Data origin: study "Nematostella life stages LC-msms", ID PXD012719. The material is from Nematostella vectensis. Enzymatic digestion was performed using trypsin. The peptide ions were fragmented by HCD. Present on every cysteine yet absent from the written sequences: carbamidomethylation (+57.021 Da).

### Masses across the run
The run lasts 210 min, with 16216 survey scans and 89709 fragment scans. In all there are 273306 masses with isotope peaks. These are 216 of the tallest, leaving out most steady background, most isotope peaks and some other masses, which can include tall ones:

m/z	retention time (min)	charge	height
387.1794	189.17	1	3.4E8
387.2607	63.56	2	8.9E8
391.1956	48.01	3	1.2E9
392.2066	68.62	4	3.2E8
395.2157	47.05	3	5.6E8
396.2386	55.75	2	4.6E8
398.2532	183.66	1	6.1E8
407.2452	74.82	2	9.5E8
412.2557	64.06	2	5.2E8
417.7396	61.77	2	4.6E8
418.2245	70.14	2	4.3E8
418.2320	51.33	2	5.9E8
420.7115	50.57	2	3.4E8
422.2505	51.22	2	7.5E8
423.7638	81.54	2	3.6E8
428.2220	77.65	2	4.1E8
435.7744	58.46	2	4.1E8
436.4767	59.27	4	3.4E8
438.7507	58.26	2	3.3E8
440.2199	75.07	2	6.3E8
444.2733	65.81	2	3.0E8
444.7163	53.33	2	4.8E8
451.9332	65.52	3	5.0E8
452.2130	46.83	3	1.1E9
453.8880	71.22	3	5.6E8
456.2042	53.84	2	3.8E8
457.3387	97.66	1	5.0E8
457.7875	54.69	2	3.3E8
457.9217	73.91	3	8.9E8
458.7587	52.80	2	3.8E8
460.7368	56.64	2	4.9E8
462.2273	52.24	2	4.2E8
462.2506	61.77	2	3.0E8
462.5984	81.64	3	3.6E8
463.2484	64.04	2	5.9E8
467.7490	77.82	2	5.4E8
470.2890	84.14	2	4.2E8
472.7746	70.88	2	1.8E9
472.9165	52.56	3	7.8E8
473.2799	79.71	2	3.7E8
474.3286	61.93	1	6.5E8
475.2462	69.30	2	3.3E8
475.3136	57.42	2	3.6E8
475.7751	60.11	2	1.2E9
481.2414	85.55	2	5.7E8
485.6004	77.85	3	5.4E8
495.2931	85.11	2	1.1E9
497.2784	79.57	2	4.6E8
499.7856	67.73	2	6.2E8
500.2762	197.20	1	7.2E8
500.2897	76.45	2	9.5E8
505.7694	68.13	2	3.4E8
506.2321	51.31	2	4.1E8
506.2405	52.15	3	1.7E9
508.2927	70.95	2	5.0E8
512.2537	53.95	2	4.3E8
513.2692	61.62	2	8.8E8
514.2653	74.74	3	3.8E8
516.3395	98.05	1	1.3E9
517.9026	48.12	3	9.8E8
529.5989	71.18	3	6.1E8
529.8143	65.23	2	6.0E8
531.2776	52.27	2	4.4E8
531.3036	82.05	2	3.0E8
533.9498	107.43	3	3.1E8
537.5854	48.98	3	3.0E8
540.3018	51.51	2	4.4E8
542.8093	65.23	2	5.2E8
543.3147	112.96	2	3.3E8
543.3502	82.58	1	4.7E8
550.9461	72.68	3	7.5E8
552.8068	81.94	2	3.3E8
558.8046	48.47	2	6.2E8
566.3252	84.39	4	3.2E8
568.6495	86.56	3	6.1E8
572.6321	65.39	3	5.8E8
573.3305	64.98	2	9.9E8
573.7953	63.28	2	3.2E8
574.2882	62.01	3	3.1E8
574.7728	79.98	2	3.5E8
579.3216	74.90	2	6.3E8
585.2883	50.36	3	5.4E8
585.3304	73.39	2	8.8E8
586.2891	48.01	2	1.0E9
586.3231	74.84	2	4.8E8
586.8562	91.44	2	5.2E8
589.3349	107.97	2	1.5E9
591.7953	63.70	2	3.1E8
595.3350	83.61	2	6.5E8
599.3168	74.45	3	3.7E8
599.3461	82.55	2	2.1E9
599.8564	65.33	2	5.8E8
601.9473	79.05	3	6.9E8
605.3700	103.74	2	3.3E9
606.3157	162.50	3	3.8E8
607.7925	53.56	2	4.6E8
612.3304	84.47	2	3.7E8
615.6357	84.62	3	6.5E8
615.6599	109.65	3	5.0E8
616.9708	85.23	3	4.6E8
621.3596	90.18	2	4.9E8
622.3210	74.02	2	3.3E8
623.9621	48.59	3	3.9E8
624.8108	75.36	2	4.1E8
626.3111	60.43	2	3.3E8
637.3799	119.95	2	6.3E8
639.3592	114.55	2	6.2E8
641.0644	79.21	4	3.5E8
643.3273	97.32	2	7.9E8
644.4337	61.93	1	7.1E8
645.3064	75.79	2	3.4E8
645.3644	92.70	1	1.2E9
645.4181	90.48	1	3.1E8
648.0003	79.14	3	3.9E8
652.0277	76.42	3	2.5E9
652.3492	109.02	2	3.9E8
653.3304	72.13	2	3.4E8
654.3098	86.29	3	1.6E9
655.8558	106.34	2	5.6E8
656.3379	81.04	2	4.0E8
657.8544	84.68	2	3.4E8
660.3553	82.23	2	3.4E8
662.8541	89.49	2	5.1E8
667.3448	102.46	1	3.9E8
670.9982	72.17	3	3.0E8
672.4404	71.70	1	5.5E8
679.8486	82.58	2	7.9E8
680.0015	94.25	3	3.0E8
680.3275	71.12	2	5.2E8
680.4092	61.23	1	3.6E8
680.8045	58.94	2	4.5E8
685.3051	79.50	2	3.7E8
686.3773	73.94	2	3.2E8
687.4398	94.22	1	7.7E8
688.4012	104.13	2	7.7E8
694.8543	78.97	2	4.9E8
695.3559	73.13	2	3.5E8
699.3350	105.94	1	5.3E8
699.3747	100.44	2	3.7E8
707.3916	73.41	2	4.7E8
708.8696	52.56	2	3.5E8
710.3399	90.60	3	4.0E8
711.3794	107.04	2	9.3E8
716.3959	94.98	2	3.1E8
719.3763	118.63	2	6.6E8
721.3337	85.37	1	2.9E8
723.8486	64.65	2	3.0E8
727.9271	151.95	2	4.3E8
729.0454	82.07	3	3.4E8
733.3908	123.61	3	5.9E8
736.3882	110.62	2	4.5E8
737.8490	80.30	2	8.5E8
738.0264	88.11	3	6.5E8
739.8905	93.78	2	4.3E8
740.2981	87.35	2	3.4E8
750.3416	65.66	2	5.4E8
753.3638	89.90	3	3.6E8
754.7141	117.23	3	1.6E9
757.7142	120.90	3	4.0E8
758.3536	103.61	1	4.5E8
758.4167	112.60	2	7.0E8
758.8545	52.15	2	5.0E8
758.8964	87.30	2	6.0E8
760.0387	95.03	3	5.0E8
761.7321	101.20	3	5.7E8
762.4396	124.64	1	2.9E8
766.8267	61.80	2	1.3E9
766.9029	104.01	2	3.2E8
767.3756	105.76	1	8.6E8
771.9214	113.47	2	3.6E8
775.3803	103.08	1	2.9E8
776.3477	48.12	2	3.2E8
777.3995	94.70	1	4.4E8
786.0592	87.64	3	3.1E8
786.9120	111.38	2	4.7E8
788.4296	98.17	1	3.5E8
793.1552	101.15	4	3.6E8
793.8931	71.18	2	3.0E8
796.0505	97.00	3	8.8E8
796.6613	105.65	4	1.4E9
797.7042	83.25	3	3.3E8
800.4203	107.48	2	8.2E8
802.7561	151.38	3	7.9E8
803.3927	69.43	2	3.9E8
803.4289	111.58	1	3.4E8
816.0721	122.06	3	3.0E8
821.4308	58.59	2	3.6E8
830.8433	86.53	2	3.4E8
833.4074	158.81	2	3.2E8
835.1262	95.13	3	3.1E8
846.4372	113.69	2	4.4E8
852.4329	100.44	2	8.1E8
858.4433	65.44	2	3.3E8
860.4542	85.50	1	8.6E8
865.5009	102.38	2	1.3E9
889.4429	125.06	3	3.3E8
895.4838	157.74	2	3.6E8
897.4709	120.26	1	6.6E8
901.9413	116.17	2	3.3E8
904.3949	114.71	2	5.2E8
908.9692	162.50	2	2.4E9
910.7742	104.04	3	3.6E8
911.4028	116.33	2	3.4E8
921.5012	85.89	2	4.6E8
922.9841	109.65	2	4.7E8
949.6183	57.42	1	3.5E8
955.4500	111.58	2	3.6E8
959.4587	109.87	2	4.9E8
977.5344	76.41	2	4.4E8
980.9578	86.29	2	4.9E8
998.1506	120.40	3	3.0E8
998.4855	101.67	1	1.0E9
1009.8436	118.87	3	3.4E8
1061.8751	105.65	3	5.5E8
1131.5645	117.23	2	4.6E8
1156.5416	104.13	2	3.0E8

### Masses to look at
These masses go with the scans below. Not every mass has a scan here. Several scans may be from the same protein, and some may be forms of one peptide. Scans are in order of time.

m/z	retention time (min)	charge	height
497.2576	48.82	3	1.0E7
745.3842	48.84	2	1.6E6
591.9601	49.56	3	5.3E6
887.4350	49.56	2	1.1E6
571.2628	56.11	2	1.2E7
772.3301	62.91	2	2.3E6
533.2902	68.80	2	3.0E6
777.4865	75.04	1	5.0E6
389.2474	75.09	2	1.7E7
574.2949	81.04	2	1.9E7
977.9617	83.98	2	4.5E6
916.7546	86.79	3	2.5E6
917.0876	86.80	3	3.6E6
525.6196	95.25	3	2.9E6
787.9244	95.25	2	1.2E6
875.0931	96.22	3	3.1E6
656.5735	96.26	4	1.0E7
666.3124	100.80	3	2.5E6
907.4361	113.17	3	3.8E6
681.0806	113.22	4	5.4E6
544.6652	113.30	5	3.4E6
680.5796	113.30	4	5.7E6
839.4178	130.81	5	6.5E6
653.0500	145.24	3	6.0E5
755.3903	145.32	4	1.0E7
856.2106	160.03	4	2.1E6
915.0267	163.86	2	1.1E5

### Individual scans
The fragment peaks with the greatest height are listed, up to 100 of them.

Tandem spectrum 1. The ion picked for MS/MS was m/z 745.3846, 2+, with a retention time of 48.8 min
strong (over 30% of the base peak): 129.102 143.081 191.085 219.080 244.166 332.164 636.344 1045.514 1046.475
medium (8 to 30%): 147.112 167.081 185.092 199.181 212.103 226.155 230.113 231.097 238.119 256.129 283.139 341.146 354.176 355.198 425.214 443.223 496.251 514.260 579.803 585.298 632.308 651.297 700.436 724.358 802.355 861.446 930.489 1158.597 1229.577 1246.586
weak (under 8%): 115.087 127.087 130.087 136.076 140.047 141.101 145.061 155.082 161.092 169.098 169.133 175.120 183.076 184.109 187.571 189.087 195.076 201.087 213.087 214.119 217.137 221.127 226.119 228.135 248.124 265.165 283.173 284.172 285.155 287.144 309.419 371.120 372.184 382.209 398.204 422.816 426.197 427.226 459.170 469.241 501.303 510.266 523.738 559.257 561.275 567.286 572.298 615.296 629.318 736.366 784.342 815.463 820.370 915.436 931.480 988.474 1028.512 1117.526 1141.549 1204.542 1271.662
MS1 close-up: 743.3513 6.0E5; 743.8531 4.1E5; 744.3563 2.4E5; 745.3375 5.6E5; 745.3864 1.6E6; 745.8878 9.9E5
Fragment matches: [(129.102, "y(1)-H2O"), (130.087, "y(1)-NH3"), (147.112, "y(1)"), (191.085, "a(2)"), (219.080, "b(2)"), (226.155, "y(2)-H2O"), (244.166, "y(2)"), (332.164, "b(3)"), (355.198, "y(3)-H2O"), (459.170, "int IDDD"), (501.303, "y(4)"), (514.260, "y(9)-H2O 2+"), (579.803, "y(10) 2+"), (615.296, "b(11)-NH3 2+"), (636.344, "y(11) 2+"), (700.436, "y(6)"), (815.463, "y(7)"), (930.489, "y(8)"), (1045.514, "y(9)"), (1158.597, "y(10)"), (1229.577, "b(11)-NH3"), (1246.586, "b(11)")]
Putative peptide: SMLIDDDAKKEPK
Estimated confidence: 0.99
Runners-up: n/a

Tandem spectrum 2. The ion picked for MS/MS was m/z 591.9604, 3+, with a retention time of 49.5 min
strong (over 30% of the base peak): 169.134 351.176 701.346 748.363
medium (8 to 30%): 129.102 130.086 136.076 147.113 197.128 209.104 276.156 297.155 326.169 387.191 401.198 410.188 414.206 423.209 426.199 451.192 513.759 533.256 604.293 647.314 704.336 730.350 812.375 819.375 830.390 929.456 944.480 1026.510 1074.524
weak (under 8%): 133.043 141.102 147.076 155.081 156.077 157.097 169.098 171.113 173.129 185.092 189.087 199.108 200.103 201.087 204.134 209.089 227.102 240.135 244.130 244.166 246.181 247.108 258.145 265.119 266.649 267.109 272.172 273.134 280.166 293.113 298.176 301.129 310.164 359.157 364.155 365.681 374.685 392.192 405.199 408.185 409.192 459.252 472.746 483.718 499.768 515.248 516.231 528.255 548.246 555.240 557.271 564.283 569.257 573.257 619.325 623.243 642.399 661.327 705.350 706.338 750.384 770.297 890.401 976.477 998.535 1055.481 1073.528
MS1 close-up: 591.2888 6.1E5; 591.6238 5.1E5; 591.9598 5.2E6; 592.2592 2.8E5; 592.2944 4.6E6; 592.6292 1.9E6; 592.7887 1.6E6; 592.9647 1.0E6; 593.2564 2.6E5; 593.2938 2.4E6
Fragment matches: [(129.102, "y(1)-H2O"), (130.086, "y(1)-NH3"), (141.102, "int PA-CO"), (147.113, "y(1)"), (157.097, "a(2)"), (169.098, "int PA"), (169.134, "int PV-CO"), (171.113, "int TP-CO"), (185.092, "b(2)"), (197.128, "int PV"), (199.108, "int TP"), (200.103, "int AQ"), (227.102, "int PE"), (258.145, "y(2)-H2O"), (267.109, "int EH"), (276.156, "y(2)"), (280.166, "int PVT-H2O"), (297.155, "int PAQ"), (298.176, "int PVT"), (326.169, "int PVE"), (351.176, "y(6) 2+"), (365.681, "b(7)-H2O 2+"), (374.685, "b(7) 2+"), (387.191, "y(3)-H2O"), (405.199, "y(3)"), (414.206, "b(8)-H2O 2+"), (423.209, "b(8) 2+"), (426.199, "int EPAQ"), (451.192, "b(4)"), (472.746, "b(9) 2+"), (513.759, "y(9) 2+"), (515.248, "y(4)-H2O"), (516.231, "y(4)-NH3"), (533.256, "y(4)"), (548.246, "b(5)"), (555.240, "int PAQEE"), (564.283, "y(10) 2+"), (604.293, "y(5)"), (647.314, "b(6)"), (661.327, "int PEHPVT"), (701.346, "y(6)"), (730.350, "b(7)-H2O"), (748.363, "b(7)"), (812.375, "y(7)-H2O"), (830.390, "y(7)"), (929.456, "y(8)"), (944.480, "b(9)"), (1026.510, "y(9)"), (1073.528, "b(10)"), (1074.524, "b(10) iso1")]
Putative peptide: SPEHPVTPVEPAQEEK
Estimated confidence: 0.99
Runners-up: n/a

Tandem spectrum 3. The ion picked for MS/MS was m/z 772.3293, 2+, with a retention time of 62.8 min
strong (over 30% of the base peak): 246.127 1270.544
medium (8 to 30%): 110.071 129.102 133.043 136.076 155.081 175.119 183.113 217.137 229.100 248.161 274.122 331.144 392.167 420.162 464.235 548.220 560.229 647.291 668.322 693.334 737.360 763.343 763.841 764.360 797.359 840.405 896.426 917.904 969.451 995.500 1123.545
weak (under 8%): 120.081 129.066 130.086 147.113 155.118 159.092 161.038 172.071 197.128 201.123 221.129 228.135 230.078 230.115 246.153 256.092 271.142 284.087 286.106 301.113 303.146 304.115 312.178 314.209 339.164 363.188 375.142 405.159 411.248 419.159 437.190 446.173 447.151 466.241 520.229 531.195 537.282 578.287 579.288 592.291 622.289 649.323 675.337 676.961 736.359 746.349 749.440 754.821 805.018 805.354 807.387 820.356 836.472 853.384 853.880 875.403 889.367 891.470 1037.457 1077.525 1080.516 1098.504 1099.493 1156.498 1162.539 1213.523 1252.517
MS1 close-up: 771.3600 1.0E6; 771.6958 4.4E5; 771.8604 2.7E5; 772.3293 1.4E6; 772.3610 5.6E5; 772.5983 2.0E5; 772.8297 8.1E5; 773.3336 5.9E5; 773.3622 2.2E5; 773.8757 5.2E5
Fragment matches: [(120.081, "immonium F"), (129.102, "y(1)-H2O"), (130.086, "y(1)-NH3"), (133.043, "a(1)"), (147.113, "y(1)"), (246.127, "a(2)"), (248.161, "y(2)"), (274.122, "b(2)"), (303.146, "a(3)"), (331.144, "b(3)"), (363.188, "y(3)"), (446.173, "b(4)"), (464.235, "y(4)"), (592.291, "y(5)"), (675.337, "y(6)-H2O"), (840.405, "y(7)"), (969.451, "y(8)"), (1098.504, "y(9)"), (1213.523, "y(10)"), (1270.544, "y(11)")]
Putative peptide: CLGDEEFTQTDTK
Estimated confidence: 0.99
Runners-up: n/a

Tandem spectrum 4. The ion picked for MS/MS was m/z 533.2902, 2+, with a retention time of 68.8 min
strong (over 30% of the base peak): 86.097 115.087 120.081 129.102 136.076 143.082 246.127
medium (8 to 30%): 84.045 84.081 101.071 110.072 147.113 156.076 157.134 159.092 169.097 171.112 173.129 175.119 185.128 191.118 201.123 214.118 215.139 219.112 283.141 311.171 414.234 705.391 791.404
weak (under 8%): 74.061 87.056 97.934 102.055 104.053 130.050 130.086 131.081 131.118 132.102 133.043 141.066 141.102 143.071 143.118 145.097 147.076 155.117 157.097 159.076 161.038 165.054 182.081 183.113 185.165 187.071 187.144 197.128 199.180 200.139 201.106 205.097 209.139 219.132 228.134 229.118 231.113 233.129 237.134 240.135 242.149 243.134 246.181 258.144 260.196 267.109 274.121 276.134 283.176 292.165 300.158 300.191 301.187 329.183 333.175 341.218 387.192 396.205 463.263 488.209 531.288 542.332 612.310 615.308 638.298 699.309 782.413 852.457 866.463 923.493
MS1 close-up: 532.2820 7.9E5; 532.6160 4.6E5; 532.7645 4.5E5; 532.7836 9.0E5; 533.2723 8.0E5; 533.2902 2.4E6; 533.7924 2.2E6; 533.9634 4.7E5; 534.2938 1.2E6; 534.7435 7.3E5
Fragment matches: [(84.045, "immonium Q-NH3"), (84.081, "immonium K-NH3"), (86.097, "immonium L/I"), (101.071, "immonium Q"), (115.087, "a(2)"), (120.081, "immonium F"), (132.102, "y(1)"), (136.076, "immonium Y"), (143.082, "b(2)"), (214.118, "b(3)"), (242.149, "y(2)-H2O"), (243.134, "y(2)-NH3"), (283.141, "int PGQ"), (283.176, "int KPG"), (300.158, "y(3)-NH3"), (414.234, "y(4)"), (542.332, "y(5)"), (705.391, "y(6)"), (852.457, "y(7)"), (923.493, "y(8)")]
Putative peptide: AAAFYKPGQL
Estimated confidence: 0.99
Runners-up: n/a

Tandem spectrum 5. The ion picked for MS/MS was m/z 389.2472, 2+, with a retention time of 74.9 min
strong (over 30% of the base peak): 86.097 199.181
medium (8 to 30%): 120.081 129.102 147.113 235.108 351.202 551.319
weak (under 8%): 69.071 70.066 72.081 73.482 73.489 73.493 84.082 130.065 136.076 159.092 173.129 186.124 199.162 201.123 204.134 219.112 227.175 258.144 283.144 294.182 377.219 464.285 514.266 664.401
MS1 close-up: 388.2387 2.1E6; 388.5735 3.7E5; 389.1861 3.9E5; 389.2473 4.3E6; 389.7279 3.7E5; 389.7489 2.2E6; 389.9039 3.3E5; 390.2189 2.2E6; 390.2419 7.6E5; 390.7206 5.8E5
Fragment matches: [(84.082, "immonium K-NH3"), (86.097, "immonium L/I"), (120.081, "immonium F"), (129.102, "y(1)-H2O"), (147.113, "y(1)"), (173.129, "int IS-CO"), (199.181, "a(2)"), (201.123, "int IS"), (227.175, "b(2)"), (258.144, "int SIG"), (294.182, "y(2)"), (351.202, "y(3)"), (464.285, "y(4)"), (551.319, "y(5)"), (664.401, "y(6)")]
Putative peptide: IISIGFK
Estimated confidence: 0.99
Runners-up: n/a

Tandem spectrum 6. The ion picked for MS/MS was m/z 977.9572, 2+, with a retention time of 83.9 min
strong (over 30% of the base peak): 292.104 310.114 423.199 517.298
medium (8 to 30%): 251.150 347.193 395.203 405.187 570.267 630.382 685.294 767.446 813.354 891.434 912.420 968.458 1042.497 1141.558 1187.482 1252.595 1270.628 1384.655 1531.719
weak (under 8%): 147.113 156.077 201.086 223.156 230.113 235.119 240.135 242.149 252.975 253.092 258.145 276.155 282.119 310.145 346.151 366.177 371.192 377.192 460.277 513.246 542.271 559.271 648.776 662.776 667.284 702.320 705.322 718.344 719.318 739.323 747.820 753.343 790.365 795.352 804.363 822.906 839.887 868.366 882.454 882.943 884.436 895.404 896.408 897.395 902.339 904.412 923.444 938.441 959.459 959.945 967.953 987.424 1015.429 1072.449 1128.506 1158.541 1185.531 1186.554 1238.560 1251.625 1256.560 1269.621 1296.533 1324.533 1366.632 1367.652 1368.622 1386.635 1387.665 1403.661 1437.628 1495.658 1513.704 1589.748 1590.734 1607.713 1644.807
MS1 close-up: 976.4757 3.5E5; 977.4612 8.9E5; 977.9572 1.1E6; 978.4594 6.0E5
Fragment matches: [(147.113, "y(1)"), (201.086, "int AE"), (223.156, "int HL-CO"), (242.149, "int GLA"), (251.150, "int HL"), (253.092, "int DH"), (258.145, "y(2)-H2O"), (276.155, "y(2)"), (282.119, "a(3)"), (292.104, "b(3)-H2O"), (310.114, "b(3)"), (347.193, "y(3)"), (366.177, "int DHL"), (371.192, "int GLAE"), (395.203, "a(4)"), (405.187, "b(4)-H2O"), (423.199, "b(4)"), (460.277, "y(4)"), (513.246, "y(9)-NH3 2+"), (517.298, "y(5)"), (542.271, "a(5)"), (570.267, "b(5)"), (630.382, "y(6)"), (662.776, "b(11) 2+"), (667.284, "b(6)-H2O"), (685.294, "b(6)"), (719.318, "b(12) 2+"), (747.820, "b(13) 2+"), (767.446, "y(7)"), (795.352, "b(7)-H2O"), (804.363, "b(14) 2+"), (813.354, "b(7)"), (822.906, "y(14) 2+"), (839.887, "b(15) 2+"), (891.434, "y(15) 2+"), (895.404, "b(8)-NH3"), (896.408, "b(8)-NH3 iso1"), (904.412, "b(16) 2+"), (912.420, "b(8)"), (968.458, "prec-H2O 2+"), (1042.497, "y(9)"), (1072.449, "b(9)"), (1141.558, "y(10)"), (1187.482, "b(10)"), (1251.625, "y(11)-H2O"), (1252.595, "y(11)-NH3"), (1269.621, "y(11)"), (1270.628, "y(11) iso1"), (1324.533, "b(11)"), (1366.632, "y(12)-H2O"), (1384.655, "y(12)"), (1437.628, "b(12)"), (1513.704, "y(13)-H2O"), (1531.719, "y(13)"), (1607.713, "b(14)"), (1644.807, "y(14)")]
Putative peptide: GDHLFDQVCDHIGLAEK selected as M+1
Estimated confidence: 0.99
Runners-up: n/a

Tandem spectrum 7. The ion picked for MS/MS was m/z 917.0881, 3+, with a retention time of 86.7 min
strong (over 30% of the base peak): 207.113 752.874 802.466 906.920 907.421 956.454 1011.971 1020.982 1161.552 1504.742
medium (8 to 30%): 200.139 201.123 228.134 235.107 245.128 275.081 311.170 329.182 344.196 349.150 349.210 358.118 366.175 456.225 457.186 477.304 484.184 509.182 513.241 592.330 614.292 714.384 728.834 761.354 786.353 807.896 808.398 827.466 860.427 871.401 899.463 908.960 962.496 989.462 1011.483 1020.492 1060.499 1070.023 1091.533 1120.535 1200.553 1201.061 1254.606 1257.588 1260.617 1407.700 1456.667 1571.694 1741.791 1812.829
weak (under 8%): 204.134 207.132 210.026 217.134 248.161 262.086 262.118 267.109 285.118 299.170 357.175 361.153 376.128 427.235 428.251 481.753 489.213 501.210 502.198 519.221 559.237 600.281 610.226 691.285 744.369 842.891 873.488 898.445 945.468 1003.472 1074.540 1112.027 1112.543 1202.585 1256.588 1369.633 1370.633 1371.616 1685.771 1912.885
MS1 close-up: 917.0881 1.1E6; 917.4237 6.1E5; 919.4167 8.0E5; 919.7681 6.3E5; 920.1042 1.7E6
Fragment matches: [(200.139, "int VQ-CO"), (201.123, "int TV"), (207.113, "a(2)"), (228.134, "int VQ"), (235.107, "b(2)"), (248.161, "y(2)"), (262.086, "int CT"), (262.118, "int FN"), (275.081, "int NC"), (299.170, "int QVA"), (311.170, "int TVQ-H2O"), (329.182, "int TVQ"), (349.150, "b(3)"), (349.210, "y(3)"), (357.175, "int AGLD"), (358.118, "int NCT-H2O"), (361.153, "int CTV"), (376.128, "int NCT"), (428.251, "int TVQV"), (477.304, "y(4)"), (481.753, "y(8) 2+"), (489.213, "int CTVQ"), (509.182, "b(4)"), (592.330, "y(5)"), (610.226, "b(5)"), (691.285, "b(6)-H2O"), (728.834, "y(12) 2+"), (786.353, "y(13) 2+"), (802.466, "y(7)"), (842.891, "y(14) 2+"), (871.401, "y(15) 2+"), (906.920, "y(16) 2+"), (907.421, "y(16) 2+ iso1"), (945.468, "y(8)-NH3"), (956.454, "y(17) 2+"), (962.496, "y(8)"), (989.462, "b(9)-H2O"), (1011.483, "y(18)-H2O 2+"), (1011.971, "y(18)-NH3 2+"), (1020.492, "y(18) 2+"), (1070.023, "y(19) 2+"), (1091.533, "y(9)"), (1112.027, "y(20)-NH3 2+"), (1120.535, "y(20) 2+"), (1200.553, "y(21) 2+"), (1201.061, "y(21) 2+ iso1"), (1254.606, "y(10)"), (1257.588, "y(22) 2+"), (1369.633, "y(11)"), (1370.633, "y(11) iso1"), (1456.667, "y(12)"), (1571.694, "y(13)"), (1741.791, "y(15)"), (1812.829, "y(16)")]
Putative peptide: SFNCTVQVAGLDSDYECPIDKTTK selected as M+1
Estimated confidence: 0.99
Runners-up: n/a

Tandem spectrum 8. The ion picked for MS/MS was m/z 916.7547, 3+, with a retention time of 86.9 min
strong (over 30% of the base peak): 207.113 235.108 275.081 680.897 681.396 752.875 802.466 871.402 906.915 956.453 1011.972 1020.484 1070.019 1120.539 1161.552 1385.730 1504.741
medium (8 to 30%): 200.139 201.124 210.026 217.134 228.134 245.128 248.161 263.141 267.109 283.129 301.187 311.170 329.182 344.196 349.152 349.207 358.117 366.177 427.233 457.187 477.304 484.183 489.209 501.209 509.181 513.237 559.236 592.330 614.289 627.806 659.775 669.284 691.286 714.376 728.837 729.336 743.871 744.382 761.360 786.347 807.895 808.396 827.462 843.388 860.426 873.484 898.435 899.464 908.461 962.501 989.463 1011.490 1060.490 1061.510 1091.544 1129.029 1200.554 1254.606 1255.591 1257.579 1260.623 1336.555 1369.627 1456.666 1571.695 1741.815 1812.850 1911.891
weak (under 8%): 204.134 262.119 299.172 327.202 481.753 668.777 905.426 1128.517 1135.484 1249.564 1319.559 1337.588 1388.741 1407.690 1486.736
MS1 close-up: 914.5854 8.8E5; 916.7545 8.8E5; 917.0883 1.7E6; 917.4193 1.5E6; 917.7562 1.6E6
Fragment matches: [(200.139, "int VQ-CO"), (201.124, "int TV"), (207.113, "a(2)"), (228.134, "int VQ"), (235.108, "b(2)"), (248.161, "y(2)"), (262.119, "int FN"), (275.081, "int NC"), (299.172, "int QVA"), (311.170, "int TVQ-H2O"), (327.202, "int VQV"), (329.182, "int TVQ"), (349.152, "b(3)"), (349.207, "y(3)"), (477.304, "y(4)"), (481.753, "y(8) 2+"), (509.181, "b(4)"), (592.330, "y(5)"), (627.806, "y(10) 2+"), (691.286, "b(6)-H2O"), (728.837, "y(12) 2+"), (729.336, "y(12) 2+ iso1"), (786.347, "y(13) 2+"), (802.466, "y(7)"), (871.402, "y(15) 2+"), (906.915, "y(16) 2+"), (956.453, "y(17) 2+"), (962.501, "y(8)"), (989.463, "b(9)-H2O"), (1011.490, "y(18)-H2O 2+"), (1011.972, "y(18)-NH3 2+"), (1020.484, "y(18) 2+"), (1061.510, "y(19)-NH3 2+"), (1070.019, "y(19) 2+"), (1091.544, "y(9)"), (1120.539, "y(20) 2+"), (1200.554, "y(21) 2+"), (1254.606, "y(10)"), (1257.579, "y(22) 2+"), (1369.627, "y(11)"), (1456.666, "y(12)"), (1571.695, "y(13)"), (1741.815, "y(15)"), (1812.850, "y(16)"), (1911.891, "y(17)")]
Putative peptide: SFNCTVQVAGLDSDYECPIDKTTK
Estimated confidence: 0.99
Runners-up: n/a

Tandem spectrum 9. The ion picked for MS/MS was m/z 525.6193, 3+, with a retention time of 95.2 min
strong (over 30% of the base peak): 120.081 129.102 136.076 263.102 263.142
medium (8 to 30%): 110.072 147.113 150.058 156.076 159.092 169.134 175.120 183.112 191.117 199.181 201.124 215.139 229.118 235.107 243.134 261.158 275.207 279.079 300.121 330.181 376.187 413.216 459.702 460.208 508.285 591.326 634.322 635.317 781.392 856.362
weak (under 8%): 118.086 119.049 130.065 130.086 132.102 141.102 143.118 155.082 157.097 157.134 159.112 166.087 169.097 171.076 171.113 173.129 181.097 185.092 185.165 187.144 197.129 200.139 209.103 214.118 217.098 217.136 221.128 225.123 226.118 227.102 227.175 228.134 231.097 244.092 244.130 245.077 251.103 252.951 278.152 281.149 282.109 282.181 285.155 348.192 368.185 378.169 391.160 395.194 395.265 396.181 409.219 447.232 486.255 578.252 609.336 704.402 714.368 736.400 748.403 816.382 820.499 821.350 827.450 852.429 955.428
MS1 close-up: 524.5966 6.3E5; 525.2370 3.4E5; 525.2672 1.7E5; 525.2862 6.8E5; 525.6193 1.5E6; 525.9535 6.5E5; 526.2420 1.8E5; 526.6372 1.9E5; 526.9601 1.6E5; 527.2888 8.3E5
Fragment matches: [(110.072, "immonium H"), (120.081, "immonium F"), (129.102, "y(1)-H2O"), (130.086, "y(1)-NH3"), (147.113, "y(1)"), (209.103, "b(2)"), (278.152, "y(2)"), (409.219, "b(4)"), (508.285, "b(5)"), (591.326, "b(6)-H2O"), (609.336, "b(6)"), (634.322, "y(5)"), (704.402, "b(7)-H2O"), (714.368, "b(13) 2+"), (781.392, "y(6)"), (852.429, "y(7)")]
Putative peptide: AHTVVTIAFDQIMK selected as M+1
Estimated confidence: 0.98
Runners-up: n/a

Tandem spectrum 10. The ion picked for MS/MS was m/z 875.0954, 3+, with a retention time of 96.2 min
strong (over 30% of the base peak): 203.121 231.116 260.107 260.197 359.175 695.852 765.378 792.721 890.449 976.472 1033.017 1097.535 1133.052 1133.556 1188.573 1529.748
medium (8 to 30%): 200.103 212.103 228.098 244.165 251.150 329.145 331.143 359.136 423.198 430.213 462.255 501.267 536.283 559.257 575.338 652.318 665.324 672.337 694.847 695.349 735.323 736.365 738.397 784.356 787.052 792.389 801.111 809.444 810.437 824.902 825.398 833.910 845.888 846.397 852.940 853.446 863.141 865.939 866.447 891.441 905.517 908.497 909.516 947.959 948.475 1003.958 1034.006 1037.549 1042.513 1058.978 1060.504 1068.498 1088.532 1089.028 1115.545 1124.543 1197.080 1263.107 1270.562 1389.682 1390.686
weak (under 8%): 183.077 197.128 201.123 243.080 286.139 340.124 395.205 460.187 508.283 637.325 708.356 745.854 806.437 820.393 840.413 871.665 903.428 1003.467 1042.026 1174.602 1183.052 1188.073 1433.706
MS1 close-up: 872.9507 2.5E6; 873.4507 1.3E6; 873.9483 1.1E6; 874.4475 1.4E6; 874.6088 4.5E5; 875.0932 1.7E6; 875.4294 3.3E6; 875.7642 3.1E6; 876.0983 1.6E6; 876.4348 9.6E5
Fragment matches: [(200.103, "int QA"), (201.123, "int LS"), (203.121, "a(2)"), (231.116, "b(2)"), (251.150, "int LH"), (260.107, "int MQ"), (260.197, "y(2)"), (286.139, "int LGD"), (329.145, "int QAE"), (331.143, "int MQA"), (359.175, "b(3)"), (423.198, "int GDLH"), (430.213, "b(4)"), (460.187, "int MQAE"), (462.255, "y(4)"), (559.257, "b(5)"), (575.338, "y(5)"), (672.337, "b(6)"), (738.397, "y(6)"), (765.378, "y(13) 2+"), (809.444, "y(7)"), (824.902, "y(14)-H2O 2+"), (825.398, "y(14)-NH3 2+"), (833.910, "y(14) 2+"), (890.449, "y(15) 2+"), (908.497, "y(8)"), (947.959, "y(16) 2+"), (976.472, "y(17) 2+"), (1033.017, "y(18) 2+"), (1037.549, "y(9)"), (1088.532, "y(19)-H2O 2+"), (1089.028, "y(19)-NH3 2+"), (1097.535, "y(19) 2+"), (1124.543, "y(20)-NH3 2+"), (1133.052, "y(20) 2+"), (1133.556, "y(20) 2+ iso1"), (1174.602, "y(10)"), (1188.073, "y(21)-H2O 2+"), (1188.573, "y(21)-NH3 2+"), (1197.080, "y(21) 2+"), (1529.748, "y(13)")]
Putative peptide: VMQAELGDLHPEEHEVAYLSDLK
Estimated confidence: 0.99
Runners-up: n/a

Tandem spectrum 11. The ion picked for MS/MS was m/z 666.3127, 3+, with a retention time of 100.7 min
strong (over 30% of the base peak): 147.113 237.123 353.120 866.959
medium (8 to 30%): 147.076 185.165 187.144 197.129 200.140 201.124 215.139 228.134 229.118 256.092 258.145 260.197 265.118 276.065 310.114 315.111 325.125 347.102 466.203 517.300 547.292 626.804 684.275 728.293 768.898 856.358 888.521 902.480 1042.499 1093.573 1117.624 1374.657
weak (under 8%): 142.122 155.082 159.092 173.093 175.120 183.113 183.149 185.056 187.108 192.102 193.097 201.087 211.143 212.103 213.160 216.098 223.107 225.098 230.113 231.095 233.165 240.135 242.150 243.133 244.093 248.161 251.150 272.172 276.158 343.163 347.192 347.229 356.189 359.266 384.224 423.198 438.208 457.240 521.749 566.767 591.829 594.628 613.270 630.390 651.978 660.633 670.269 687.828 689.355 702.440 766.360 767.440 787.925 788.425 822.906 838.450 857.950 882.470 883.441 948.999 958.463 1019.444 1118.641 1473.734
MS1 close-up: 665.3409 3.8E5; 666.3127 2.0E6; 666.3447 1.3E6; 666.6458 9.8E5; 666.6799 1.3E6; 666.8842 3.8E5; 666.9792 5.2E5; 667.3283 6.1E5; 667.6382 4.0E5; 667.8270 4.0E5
Fragment matches: [(147.113, "y(1)"), (242.150, "int GLA"), (258.145, "y(2)-H2O"), (276.158, "y(2)"), (325.125, "a(3)"), (343.163, "int DQV"), (347.192, "y(3)"), (353.120, "b(3)"), (384.224, "y(7) 2+"), (423.198, "int DHIG"), (438.208, "a(4)"), (466.203, "b(4)"), (517.300, "y(5)"), (521.749, "y(9) 2+"), (594.628, "y(15) 3+"), (613.270, "b(5)"), (626.804, "y(11)-NH3 2+"), (660.633, "prec-NH3 3+"), (684.275, "b(11) 2+"), (728.293, "b(6)"), (766.360, "y(13) 2+"), (767.440, "y(7)"), (822.906, "y(14) 2+"), (856.358, "b(7)"), (882.470, "y(8)"), (1042.499, "y(9)")]
Putative peptide: [+43.0058]-GDHLFDQVCDHIGLAEK
Estimated confidence: 0.85
Runners-up: n/a

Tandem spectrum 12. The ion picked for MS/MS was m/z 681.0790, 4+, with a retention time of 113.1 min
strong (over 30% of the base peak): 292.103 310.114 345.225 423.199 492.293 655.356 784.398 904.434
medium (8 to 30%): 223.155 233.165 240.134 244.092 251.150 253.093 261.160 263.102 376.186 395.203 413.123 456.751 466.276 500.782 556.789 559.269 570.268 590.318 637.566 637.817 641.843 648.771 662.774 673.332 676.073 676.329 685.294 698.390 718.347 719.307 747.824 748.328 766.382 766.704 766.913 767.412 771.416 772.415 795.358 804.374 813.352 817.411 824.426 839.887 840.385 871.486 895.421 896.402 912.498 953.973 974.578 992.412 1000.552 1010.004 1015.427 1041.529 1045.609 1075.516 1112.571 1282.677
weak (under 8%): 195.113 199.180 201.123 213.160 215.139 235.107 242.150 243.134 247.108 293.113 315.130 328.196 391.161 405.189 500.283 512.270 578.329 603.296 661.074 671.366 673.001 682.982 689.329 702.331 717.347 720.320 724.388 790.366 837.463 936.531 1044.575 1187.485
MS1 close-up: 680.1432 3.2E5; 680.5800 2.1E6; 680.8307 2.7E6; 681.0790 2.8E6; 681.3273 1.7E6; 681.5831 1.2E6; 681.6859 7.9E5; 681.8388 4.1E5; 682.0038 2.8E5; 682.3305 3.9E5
Fragment matches: [(223.155, "int HL-CO"), (233.165, "int LF-CO"), (235.107, "int FD-CO"), (242.150, "int GLA"), (244.092, "int DQ"), (251.150, "int HL"), (253.093, "int DH"), (261.160, "int LF"), (263.102, "int FD"), (292.103, "b(3)-H2O"), (293.113, "int EY"), (310.114, "b(3)"), (328.196, "y(3)-NH3"), (345.225, "y(3)"), (376.186, "int LFD"), (391.161, "int FDQ"), (395.203, "a(4)"), (405.189, "b(4)-H2O"), (413.123, "int CDH"), (423.199, "b(4)"), (456.751, "y(7) 2+"), (492.293, "y(4)"), (512.270, "y(8)-H2O 2+"), (556.789, "y(9) 2+"), (570.268, "b(5)"), (603.296, "y(15) 3+"), (637.566, "y(21) 4+"), (637.817, "y(21) 4+ iso1"), (641.843, "y(11) 2+"), (655.356, "y(5)"), (662.774, "b(11) 2+"), (676.073, "prec-H2O 4+"), (676.329, "prec-NH3 4+"), (685.294, "b(6)"), (698.390, "y(12) 2+"), (717.347, "y(18) 3+"), (719.307, "b(12) 2+"), (747.824, "b(13) 2+"), (748.328, "b(13) 2+ iso1"), (766.382, "y(19) 3+"), (766.913, "y(13) 2+"), (767.412, "y(13) 2+ iso1"), (784.398, "y(6)"), (795.358, "b(14)-H2O 2+"), (804.374, "b(14) 2+"), (813.352, "b(7)"), (824.426, "y(14) 2+"), (839.887, "b(15) 2+"), (840.385, "b(15) 2+ iso1"), (904.434, "y(15) 2+"), (912.498, "y(7)"), (953.973, "y(16) 2+"), (1041.529, "y(8)"), (1075.516, "y(18) 2+"), (1112.571, "y(9)"), (1187.485, "b(10)"), (1282.677, "y(11)")]
Putative peptide: GDHLFDQVCDHIGLAEKEYFGLR selected as M+2
Estimated confidence: 0.99
Runners-up: n/a

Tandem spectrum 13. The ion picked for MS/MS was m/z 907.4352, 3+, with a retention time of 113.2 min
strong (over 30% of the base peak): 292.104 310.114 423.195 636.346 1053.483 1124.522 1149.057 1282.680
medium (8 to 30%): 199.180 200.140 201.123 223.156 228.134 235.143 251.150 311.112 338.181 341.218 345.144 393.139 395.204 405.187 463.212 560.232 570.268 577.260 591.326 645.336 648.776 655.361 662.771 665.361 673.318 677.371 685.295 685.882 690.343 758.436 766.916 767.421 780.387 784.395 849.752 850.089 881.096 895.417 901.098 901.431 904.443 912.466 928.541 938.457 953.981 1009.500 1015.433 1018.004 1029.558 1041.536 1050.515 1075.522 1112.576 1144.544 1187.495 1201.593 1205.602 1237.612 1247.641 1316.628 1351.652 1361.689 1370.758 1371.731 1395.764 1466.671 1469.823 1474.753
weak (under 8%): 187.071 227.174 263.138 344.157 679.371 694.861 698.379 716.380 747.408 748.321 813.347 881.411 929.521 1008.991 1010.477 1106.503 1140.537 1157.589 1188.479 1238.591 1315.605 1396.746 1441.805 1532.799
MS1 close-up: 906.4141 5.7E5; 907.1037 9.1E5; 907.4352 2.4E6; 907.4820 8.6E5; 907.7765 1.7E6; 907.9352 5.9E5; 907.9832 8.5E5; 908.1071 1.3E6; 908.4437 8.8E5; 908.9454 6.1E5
Fragment matches: [(292.104, "b(3)-H2O"), (310.114, "b(3)"), (395.204, "a(4)"), (405.187, "b(4)-H2O"), (423.195, "b(4)"), (570.268, "b(5)"), (655.361, "y(5)"), (662.771, "b(11) 2+"), (685.295, "b(6)"), (698.379, "y(12) 2+"), (766.916, "y(13) 2+"), (767.421, "y(13) 2+ iso1"), (784.395, "y(6)"), (813.347, "b(7)"), (849.752, "y(21) 3+"), (850.089, "y(21) 3+ iso1"), (901.098, "prec-H2O 3+"), (901.431, "prec-NH3 3+"), (904.443, "y(15) 2+"), (953.981, "y(16) 2+"), (1008.991, "y(17)-H2O 2+"), (1009.500, "y(17)-NH3 2+"), (1018.004, "y(17) 2+"), (1041.536, "y(8)"), (1075.522, "y(18) 2+"), (1112.576, "y(9)"), (1140.537, "y(19)-NH3 2+"), (1149.057, "y(19) 2+"), (1187.495, "b(10)"), (1205.602, "y(20) 2+"), (1282.680, "y(11)"), (1395.764, "y(12)")]
Putative peptide: GDHLFDQVCDHIGLAEKEYFGLR selected as M+1
Estimated confidence: 0.99
Runners-up: n/a

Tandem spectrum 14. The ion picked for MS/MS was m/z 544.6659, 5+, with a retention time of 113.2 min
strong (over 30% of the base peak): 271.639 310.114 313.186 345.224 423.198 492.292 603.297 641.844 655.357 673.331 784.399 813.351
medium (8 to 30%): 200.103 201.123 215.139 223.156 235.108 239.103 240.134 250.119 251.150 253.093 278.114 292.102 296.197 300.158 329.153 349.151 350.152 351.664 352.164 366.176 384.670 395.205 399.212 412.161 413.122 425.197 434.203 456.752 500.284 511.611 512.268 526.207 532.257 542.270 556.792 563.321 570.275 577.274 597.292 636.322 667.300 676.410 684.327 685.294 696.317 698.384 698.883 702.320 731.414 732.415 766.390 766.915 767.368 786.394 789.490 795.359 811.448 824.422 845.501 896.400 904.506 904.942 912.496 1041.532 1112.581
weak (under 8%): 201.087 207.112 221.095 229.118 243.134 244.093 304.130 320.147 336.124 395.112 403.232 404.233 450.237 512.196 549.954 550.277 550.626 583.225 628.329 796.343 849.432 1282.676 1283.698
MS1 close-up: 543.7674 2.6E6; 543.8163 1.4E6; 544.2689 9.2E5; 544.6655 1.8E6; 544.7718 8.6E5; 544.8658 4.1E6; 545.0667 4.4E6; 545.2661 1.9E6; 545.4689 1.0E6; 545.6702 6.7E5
Fragment matches: [(201.087, "int AE"), (223.156, "int HL-CO"), (244.093, "int DQ"), (251.150, "int HL"), (253.093, "int DH"), (292.102, "b(3)-H2O"), (310.114, "b(3)"), (345.224, "y(3)"), (366.176, "int DHL"), (395.205, "a(4)"), (413.122, "int CDH"), (423.198, "b(4)"), (456.752, "y(7) 2+"), (492.292, "y(4)"), (511.611, "y(13) 3+"), (512.268, "y(8)-H2O 2+"), (526.207, "int CDHI"), (549.954, "y(14) 3+"), (556.792, "y(9) 2+"), (603.297, "y(15) 3+"), (636.322, "y(16) 3+"), (641.844, "y(11) 2+"), (655.357, "y(5)"), (685.294, "b(6)"), (698.384, "y(12) 2+"), (698.883, "y(12) 2+ iso1"), (766.390, "y(6)-H2O"), (766.915, "y(13) 2+"), (767.368, "y(6)-NH3"), (784.399, "y(6)"), (795.359, "b(14)-H2O 2+"), (813.351, "b(7)"), (824.422, "y(14) 2+"), (912.496, "y(7)"), (1041.532, "y(8)"), (1112.581, "y(9)"), (1282.676, "y(11)")]
Putative peptide: GDHLFDQVCDHIGLAEKEYFGLR
Estimated confidence: 0.99
Runners-up: n/a

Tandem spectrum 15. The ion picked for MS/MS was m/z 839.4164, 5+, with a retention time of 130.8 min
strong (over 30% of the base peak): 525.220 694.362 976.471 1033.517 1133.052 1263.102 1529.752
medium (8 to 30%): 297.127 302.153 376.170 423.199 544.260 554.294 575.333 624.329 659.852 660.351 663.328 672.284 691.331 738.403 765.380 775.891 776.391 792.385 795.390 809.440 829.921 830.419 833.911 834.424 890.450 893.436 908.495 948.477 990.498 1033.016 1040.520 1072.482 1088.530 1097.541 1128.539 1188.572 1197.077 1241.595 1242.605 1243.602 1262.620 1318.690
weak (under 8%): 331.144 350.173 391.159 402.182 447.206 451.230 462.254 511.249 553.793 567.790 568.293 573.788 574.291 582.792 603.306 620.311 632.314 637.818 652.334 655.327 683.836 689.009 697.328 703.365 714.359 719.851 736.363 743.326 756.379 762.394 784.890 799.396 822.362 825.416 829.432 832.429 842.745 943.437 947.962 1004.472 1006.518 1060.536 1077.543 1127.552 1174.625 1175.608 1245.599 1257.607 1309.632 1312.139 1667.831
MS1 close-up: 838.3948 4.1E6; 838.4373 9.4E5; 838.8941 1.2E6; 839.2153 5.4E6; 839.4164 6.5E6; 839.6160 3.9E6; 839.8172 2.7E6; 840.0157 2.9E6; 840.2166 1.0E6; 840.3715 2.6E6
Fragment matches: [(331.144, "int MQA"), (350.173, "int SYV"), (402.182, "b(3)"), (423.199, "int GDLH"), (462.254, "y(4)"), (511.249, "b(9) 2+"), (567.790, "b(10) 2+"), (568.293, "b(10) 2+ iso1"), (575.333, "y(5)"), (624.329, "b(11) 2+"), (632.314, "y(16) 3+"), (652.334, "y(11) 2+"), (659.852, "b(12) 2+"), (660.351, "b(12) 2+ iso1"), (689.009, "y(18) 3+"), (694.362, "b(13)-H2O 2+"), (703.365, "b(13) 2+"), (738.403, "y(6)"), (756.379, "y(13)-H2O 2+"), (765.380, "y(13) 2+"), (775.891, "b(14)-H2O 2+"), (776.391, "b(14)-NH3 2+"), (784.890, "b(14) 2+"), (795.390, "b(7)-H2O"), (809.440, "y(7)"), (825.416, "b(15)-H2O 2+"), (833.911, "y(14) 2+"), (834.424, "b(15) 2+"), (890.450, "y(15) 2+"), (908.495, "y(8)"), (947.962, "y(16) 2+"), (976.471, "y(17) 2+"), (990.498, "b(18)-H2O 2+"), (1004.472, "b(9)-NH3"), (1033.016, "y(18) 2+"), (1033.517, "y(18) 2+ iso1"), (1088.530, "y(19)-H2O 2+"), (1097.541, "y(19) 2+"), (1133.052, "y(20) 2+"), (1174.625, "y(10)"), (1188.572, "y(21)-NH3 2+"), (1197.077, "y(21) 2+"), (1262.620, "y(22) 2+"), (1312.139, "y(23) 2+"), (1318.690, "b(12)"), (1529.752, "y(13)"), (1667.831, "b(15)")]
Putative peptide: IQCSNPIHALLASYVMQAELGDLHPEEHEVAYLSDLK selected as M+2
Estimated confidence: 0.98
Runners-up: n/a

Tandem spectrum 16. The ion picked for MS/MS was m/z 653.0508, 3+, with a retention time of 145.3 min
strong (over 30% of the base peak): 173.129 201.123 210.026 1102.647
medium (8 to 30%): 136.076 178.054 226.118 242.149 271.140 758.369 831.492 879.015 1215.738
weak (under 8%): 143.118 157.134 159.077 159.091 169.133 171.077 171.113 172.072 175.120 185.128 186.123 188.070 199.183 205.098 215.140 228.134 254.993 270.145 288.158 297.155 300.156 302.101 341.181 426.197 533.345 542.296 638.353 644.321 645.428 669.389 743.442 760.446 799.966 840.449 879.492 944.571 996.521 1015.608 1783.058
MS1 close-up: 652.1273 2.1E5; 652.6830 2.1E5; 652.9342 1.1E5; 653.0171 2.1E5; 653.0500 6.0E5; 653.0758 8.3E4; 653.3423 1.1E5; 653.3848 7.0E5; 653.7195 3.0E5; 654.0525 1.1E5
Fragment matches: [(143.118, "int LG-CO"), (157.134, "int AL-CO"), (159.077, "int SA"), (171.113, "int LG"), (172.072, "int GN"), (173.129, "a(2)"), (185.128, "int AL"), (186.123, "int GK"), (201.123, "b(2)"), (242.149, "int ALG"), (270.145, "b(3)-H2O"), (271.140, "int GNV"), (288.158, "b(3)"), (300.156, "int LAD"), (341.181, "b(4)-H2O"), (645.428, "y(6)"), (743.442, "y(15) 2+"), (760.446, "y(7)"), (799.966, "y(16) 2+"), (831.492, "y(8)"), (879.015, "y(18) 2+"), (944.571, "y(9)"), (996.521, "b(11)-NH3"), (1015.608, "y(10)"), (1102.647, "y(11)"), (1215.738, "y(12)")]
Putative peptide: SLSALGNVISALADLSLGKK
Estimated confidence: 0.99
Runners-up: n/a

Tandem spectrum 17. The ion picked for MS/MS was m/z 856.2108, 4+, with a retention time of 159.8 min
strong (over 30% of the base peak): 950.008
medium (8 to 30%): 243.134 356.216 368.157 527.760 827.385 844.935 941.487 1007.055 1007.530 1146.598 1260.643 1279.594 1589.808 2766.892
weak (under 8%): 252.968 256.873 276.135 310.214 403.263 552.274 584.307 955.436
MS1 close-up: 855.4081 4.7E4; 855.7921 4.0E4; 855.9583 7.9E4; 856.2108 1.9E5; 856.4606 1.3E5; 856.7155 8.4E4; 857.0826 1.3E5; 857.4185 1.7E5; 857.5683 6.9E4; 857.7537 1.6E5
Fragment matches: [(243.134, "int LE"), (310.214, "int PLV"), (356.216, "int LEL"), (368.157, "b(3)-H2O"), (403.263, "y(3)"), (552.274, "b(5)-H2O"), (827.385, "b(7)"), (844.935, "y(15) 2+"), (941.487, "y(17)-NH3 2+"), (950.008, "y(17) 2+"), (955.436, "b(8)"), (1146.598, "y(10)"), (1260.643, "y(11)"), (1279.594, "b(11)-NH3"), (1589.808, "y(14)")]
Putative peptide: EQQLAQEQVLELLPLVSEINAVSEELDKQK selected as M+1
Estimated confidence: 0.90
Runners-up: n/a

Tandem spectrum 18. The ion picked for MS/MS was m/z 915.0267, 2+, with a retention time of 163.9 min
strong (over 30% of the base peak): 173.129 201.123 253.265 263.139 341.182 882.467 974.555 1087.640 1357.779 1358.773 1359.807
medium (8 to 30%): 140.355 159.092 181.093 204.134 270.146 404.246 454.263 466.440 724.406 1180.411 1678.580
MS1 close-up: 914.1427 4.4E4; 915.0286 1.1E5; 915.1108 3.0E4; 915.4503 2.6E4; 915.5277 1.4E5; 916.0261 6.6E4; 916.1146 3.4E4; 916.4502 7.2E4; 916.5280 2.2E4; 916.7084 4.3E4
Against scan 16, this peptide measures about 128.09 Da lighter. The peaks in common include scan 16's b(2). Moved by the same mass: scan 16's y(11) to 974.555 (y(10) here), y(12) to 1087.640 (y(11) here).
Fragment matches: [(173.129, "a(2)"), (201.123, "b(2)"), (204.134, "y(2)"), (270.146, "b(3)-H2O"), (341.182, "b(4)-H2O"), (404.246, "y(4)"), (454.263, "b(5)-H2O"), (724.406, "b(8)-H2O"), (974.555, "y(10)"), (1087.640, "y(11)"), (1357.779, "y(14)"), (1358.773, "y(14) iso1")]
Putative peptide: SLSALGNVISALADLSLGK
Estimated confidence: 0.90
Runners-up: n/a

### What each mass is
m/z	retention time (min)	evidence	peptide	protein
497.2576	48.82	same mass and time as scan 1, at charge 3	SMLIDDDAKKEPK	FERM domain-containing protein (A7T1E3)
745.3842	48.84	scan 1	SMLIDDDAKKEPK	FERM domain-containing protein (A7T1E3)
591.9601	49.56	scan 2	SPEHPVTPVEPAQEEK	FERM domain-containing protein (A7T1E3)
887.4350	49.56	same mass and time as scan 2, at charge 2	SPEHPVTPVEPAQEEK	FERM domain-containing protein (A7T1E3)
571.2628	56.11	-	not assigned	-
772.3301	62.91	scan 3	CLGDEEFTQTDTK	Kinesin-like protein 6 (A7SL10)
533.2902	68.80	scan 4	AAAFYKPGQL	Kinesin-like protein 6 (A7SL10)
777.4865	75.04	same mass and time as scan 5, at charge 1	IISIGFK	FERM domain-containing protein (A7T1E3)
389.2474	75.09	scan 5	IISIGFK	FERM domain-containing protein (A7T1E3)
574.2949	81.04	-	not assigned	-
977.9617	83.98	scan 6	GDHLFDQVCDHIGLAEK selected as M+1	FERM domain-containing protein (A7T1E3)
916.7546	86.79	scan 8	SFNCTVQVAGLDSDYECPIDKTTK	FERM domain-containing protein (A7T1E3)
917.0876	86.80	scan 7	SFNCTVQVAGLDSDYECPIDKTTK selected as M+1	FERM domain-containing protein (A7T1E3)
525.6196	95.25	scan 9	AHTVVTIAFDQIMK selected as M+1	Kinesin-like protein 6 (A7SL10)
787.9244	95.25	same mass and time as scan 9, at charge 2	AHTVVTIAFDQIMK selected as M+1	Kinesin-like protein 6 (A7SL10)
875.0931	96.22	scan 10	VMQAELGDLHPEEHEVAYLSDLK	FERM domain-containing protein (A7T1E3)
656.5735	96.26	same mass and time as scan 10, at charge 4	VMQAELGDLHPEEHEVAYLSDLK	FERM domain-containing protein (A7T1E3)
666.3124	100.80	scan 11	[+43.0058]-GDHLFDQVCDHIGLAEK	FERM domain-containing protein (A7T1E3)
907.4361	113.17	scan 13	GDHLFDQVCDHIGLAEKEYFGLR selected as M+1	FERM domain-containing protein (A7T1E3)
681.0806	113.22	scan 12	GDHLFDQVCDHIGLAEKEYFGLR selected as M+2	FERM domain-containing protein (A7T1E3)
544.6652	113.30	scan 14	GDHLFDQVCDHIGLAEKEYFGLR	FERM domain-containing protein (A7T1E3)
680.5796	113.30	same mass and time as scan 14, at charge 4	GDHLFDQVCDHIGLAEKEYFGLR	FERM domain-containing protein (A7T1E3)
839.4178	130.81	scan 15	IQCSNPIHALLASYVMQAELGDLHPEEHEVAYLSDLK selected as M+2	FERM domain-containing protein (A7T1E3)
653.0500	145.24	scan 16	SLSALGNVISALADLSLGKK	Kinesin-like protein 6 (A7SL10)
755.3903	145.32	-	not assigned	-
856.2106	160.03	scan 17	EQQLAQEQVLELLPLVSEINAVSEELDKQK selected as M+1	Kinesin-like protein 6 (A7SL10)
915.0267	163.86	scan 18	SLSALGNVISALADLSLGK	Kinesin-like protein 6 (A7SL10)

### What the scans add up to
- Scans 1, 2, 5, 6, 7, 8, 10, 11, 12, 13, 14 and 15: 8 peptides of FERM domain-containing protein (NEMVEDRAFT_v1g176215, A7T1E3). These scans cover residues 6-52, 117-153, 236-242 and 352-380 of its 419 residues.
- Scans 3, 4, 9, 16, 17 and 18: 6 peptides of Kinesin-like protein 6 (NEMVEDRAFT_v1g245960, A7SL10). These scans cover residues 227-240, 283-302, 593-622, 791-803 and 933-942 of its 983 residues.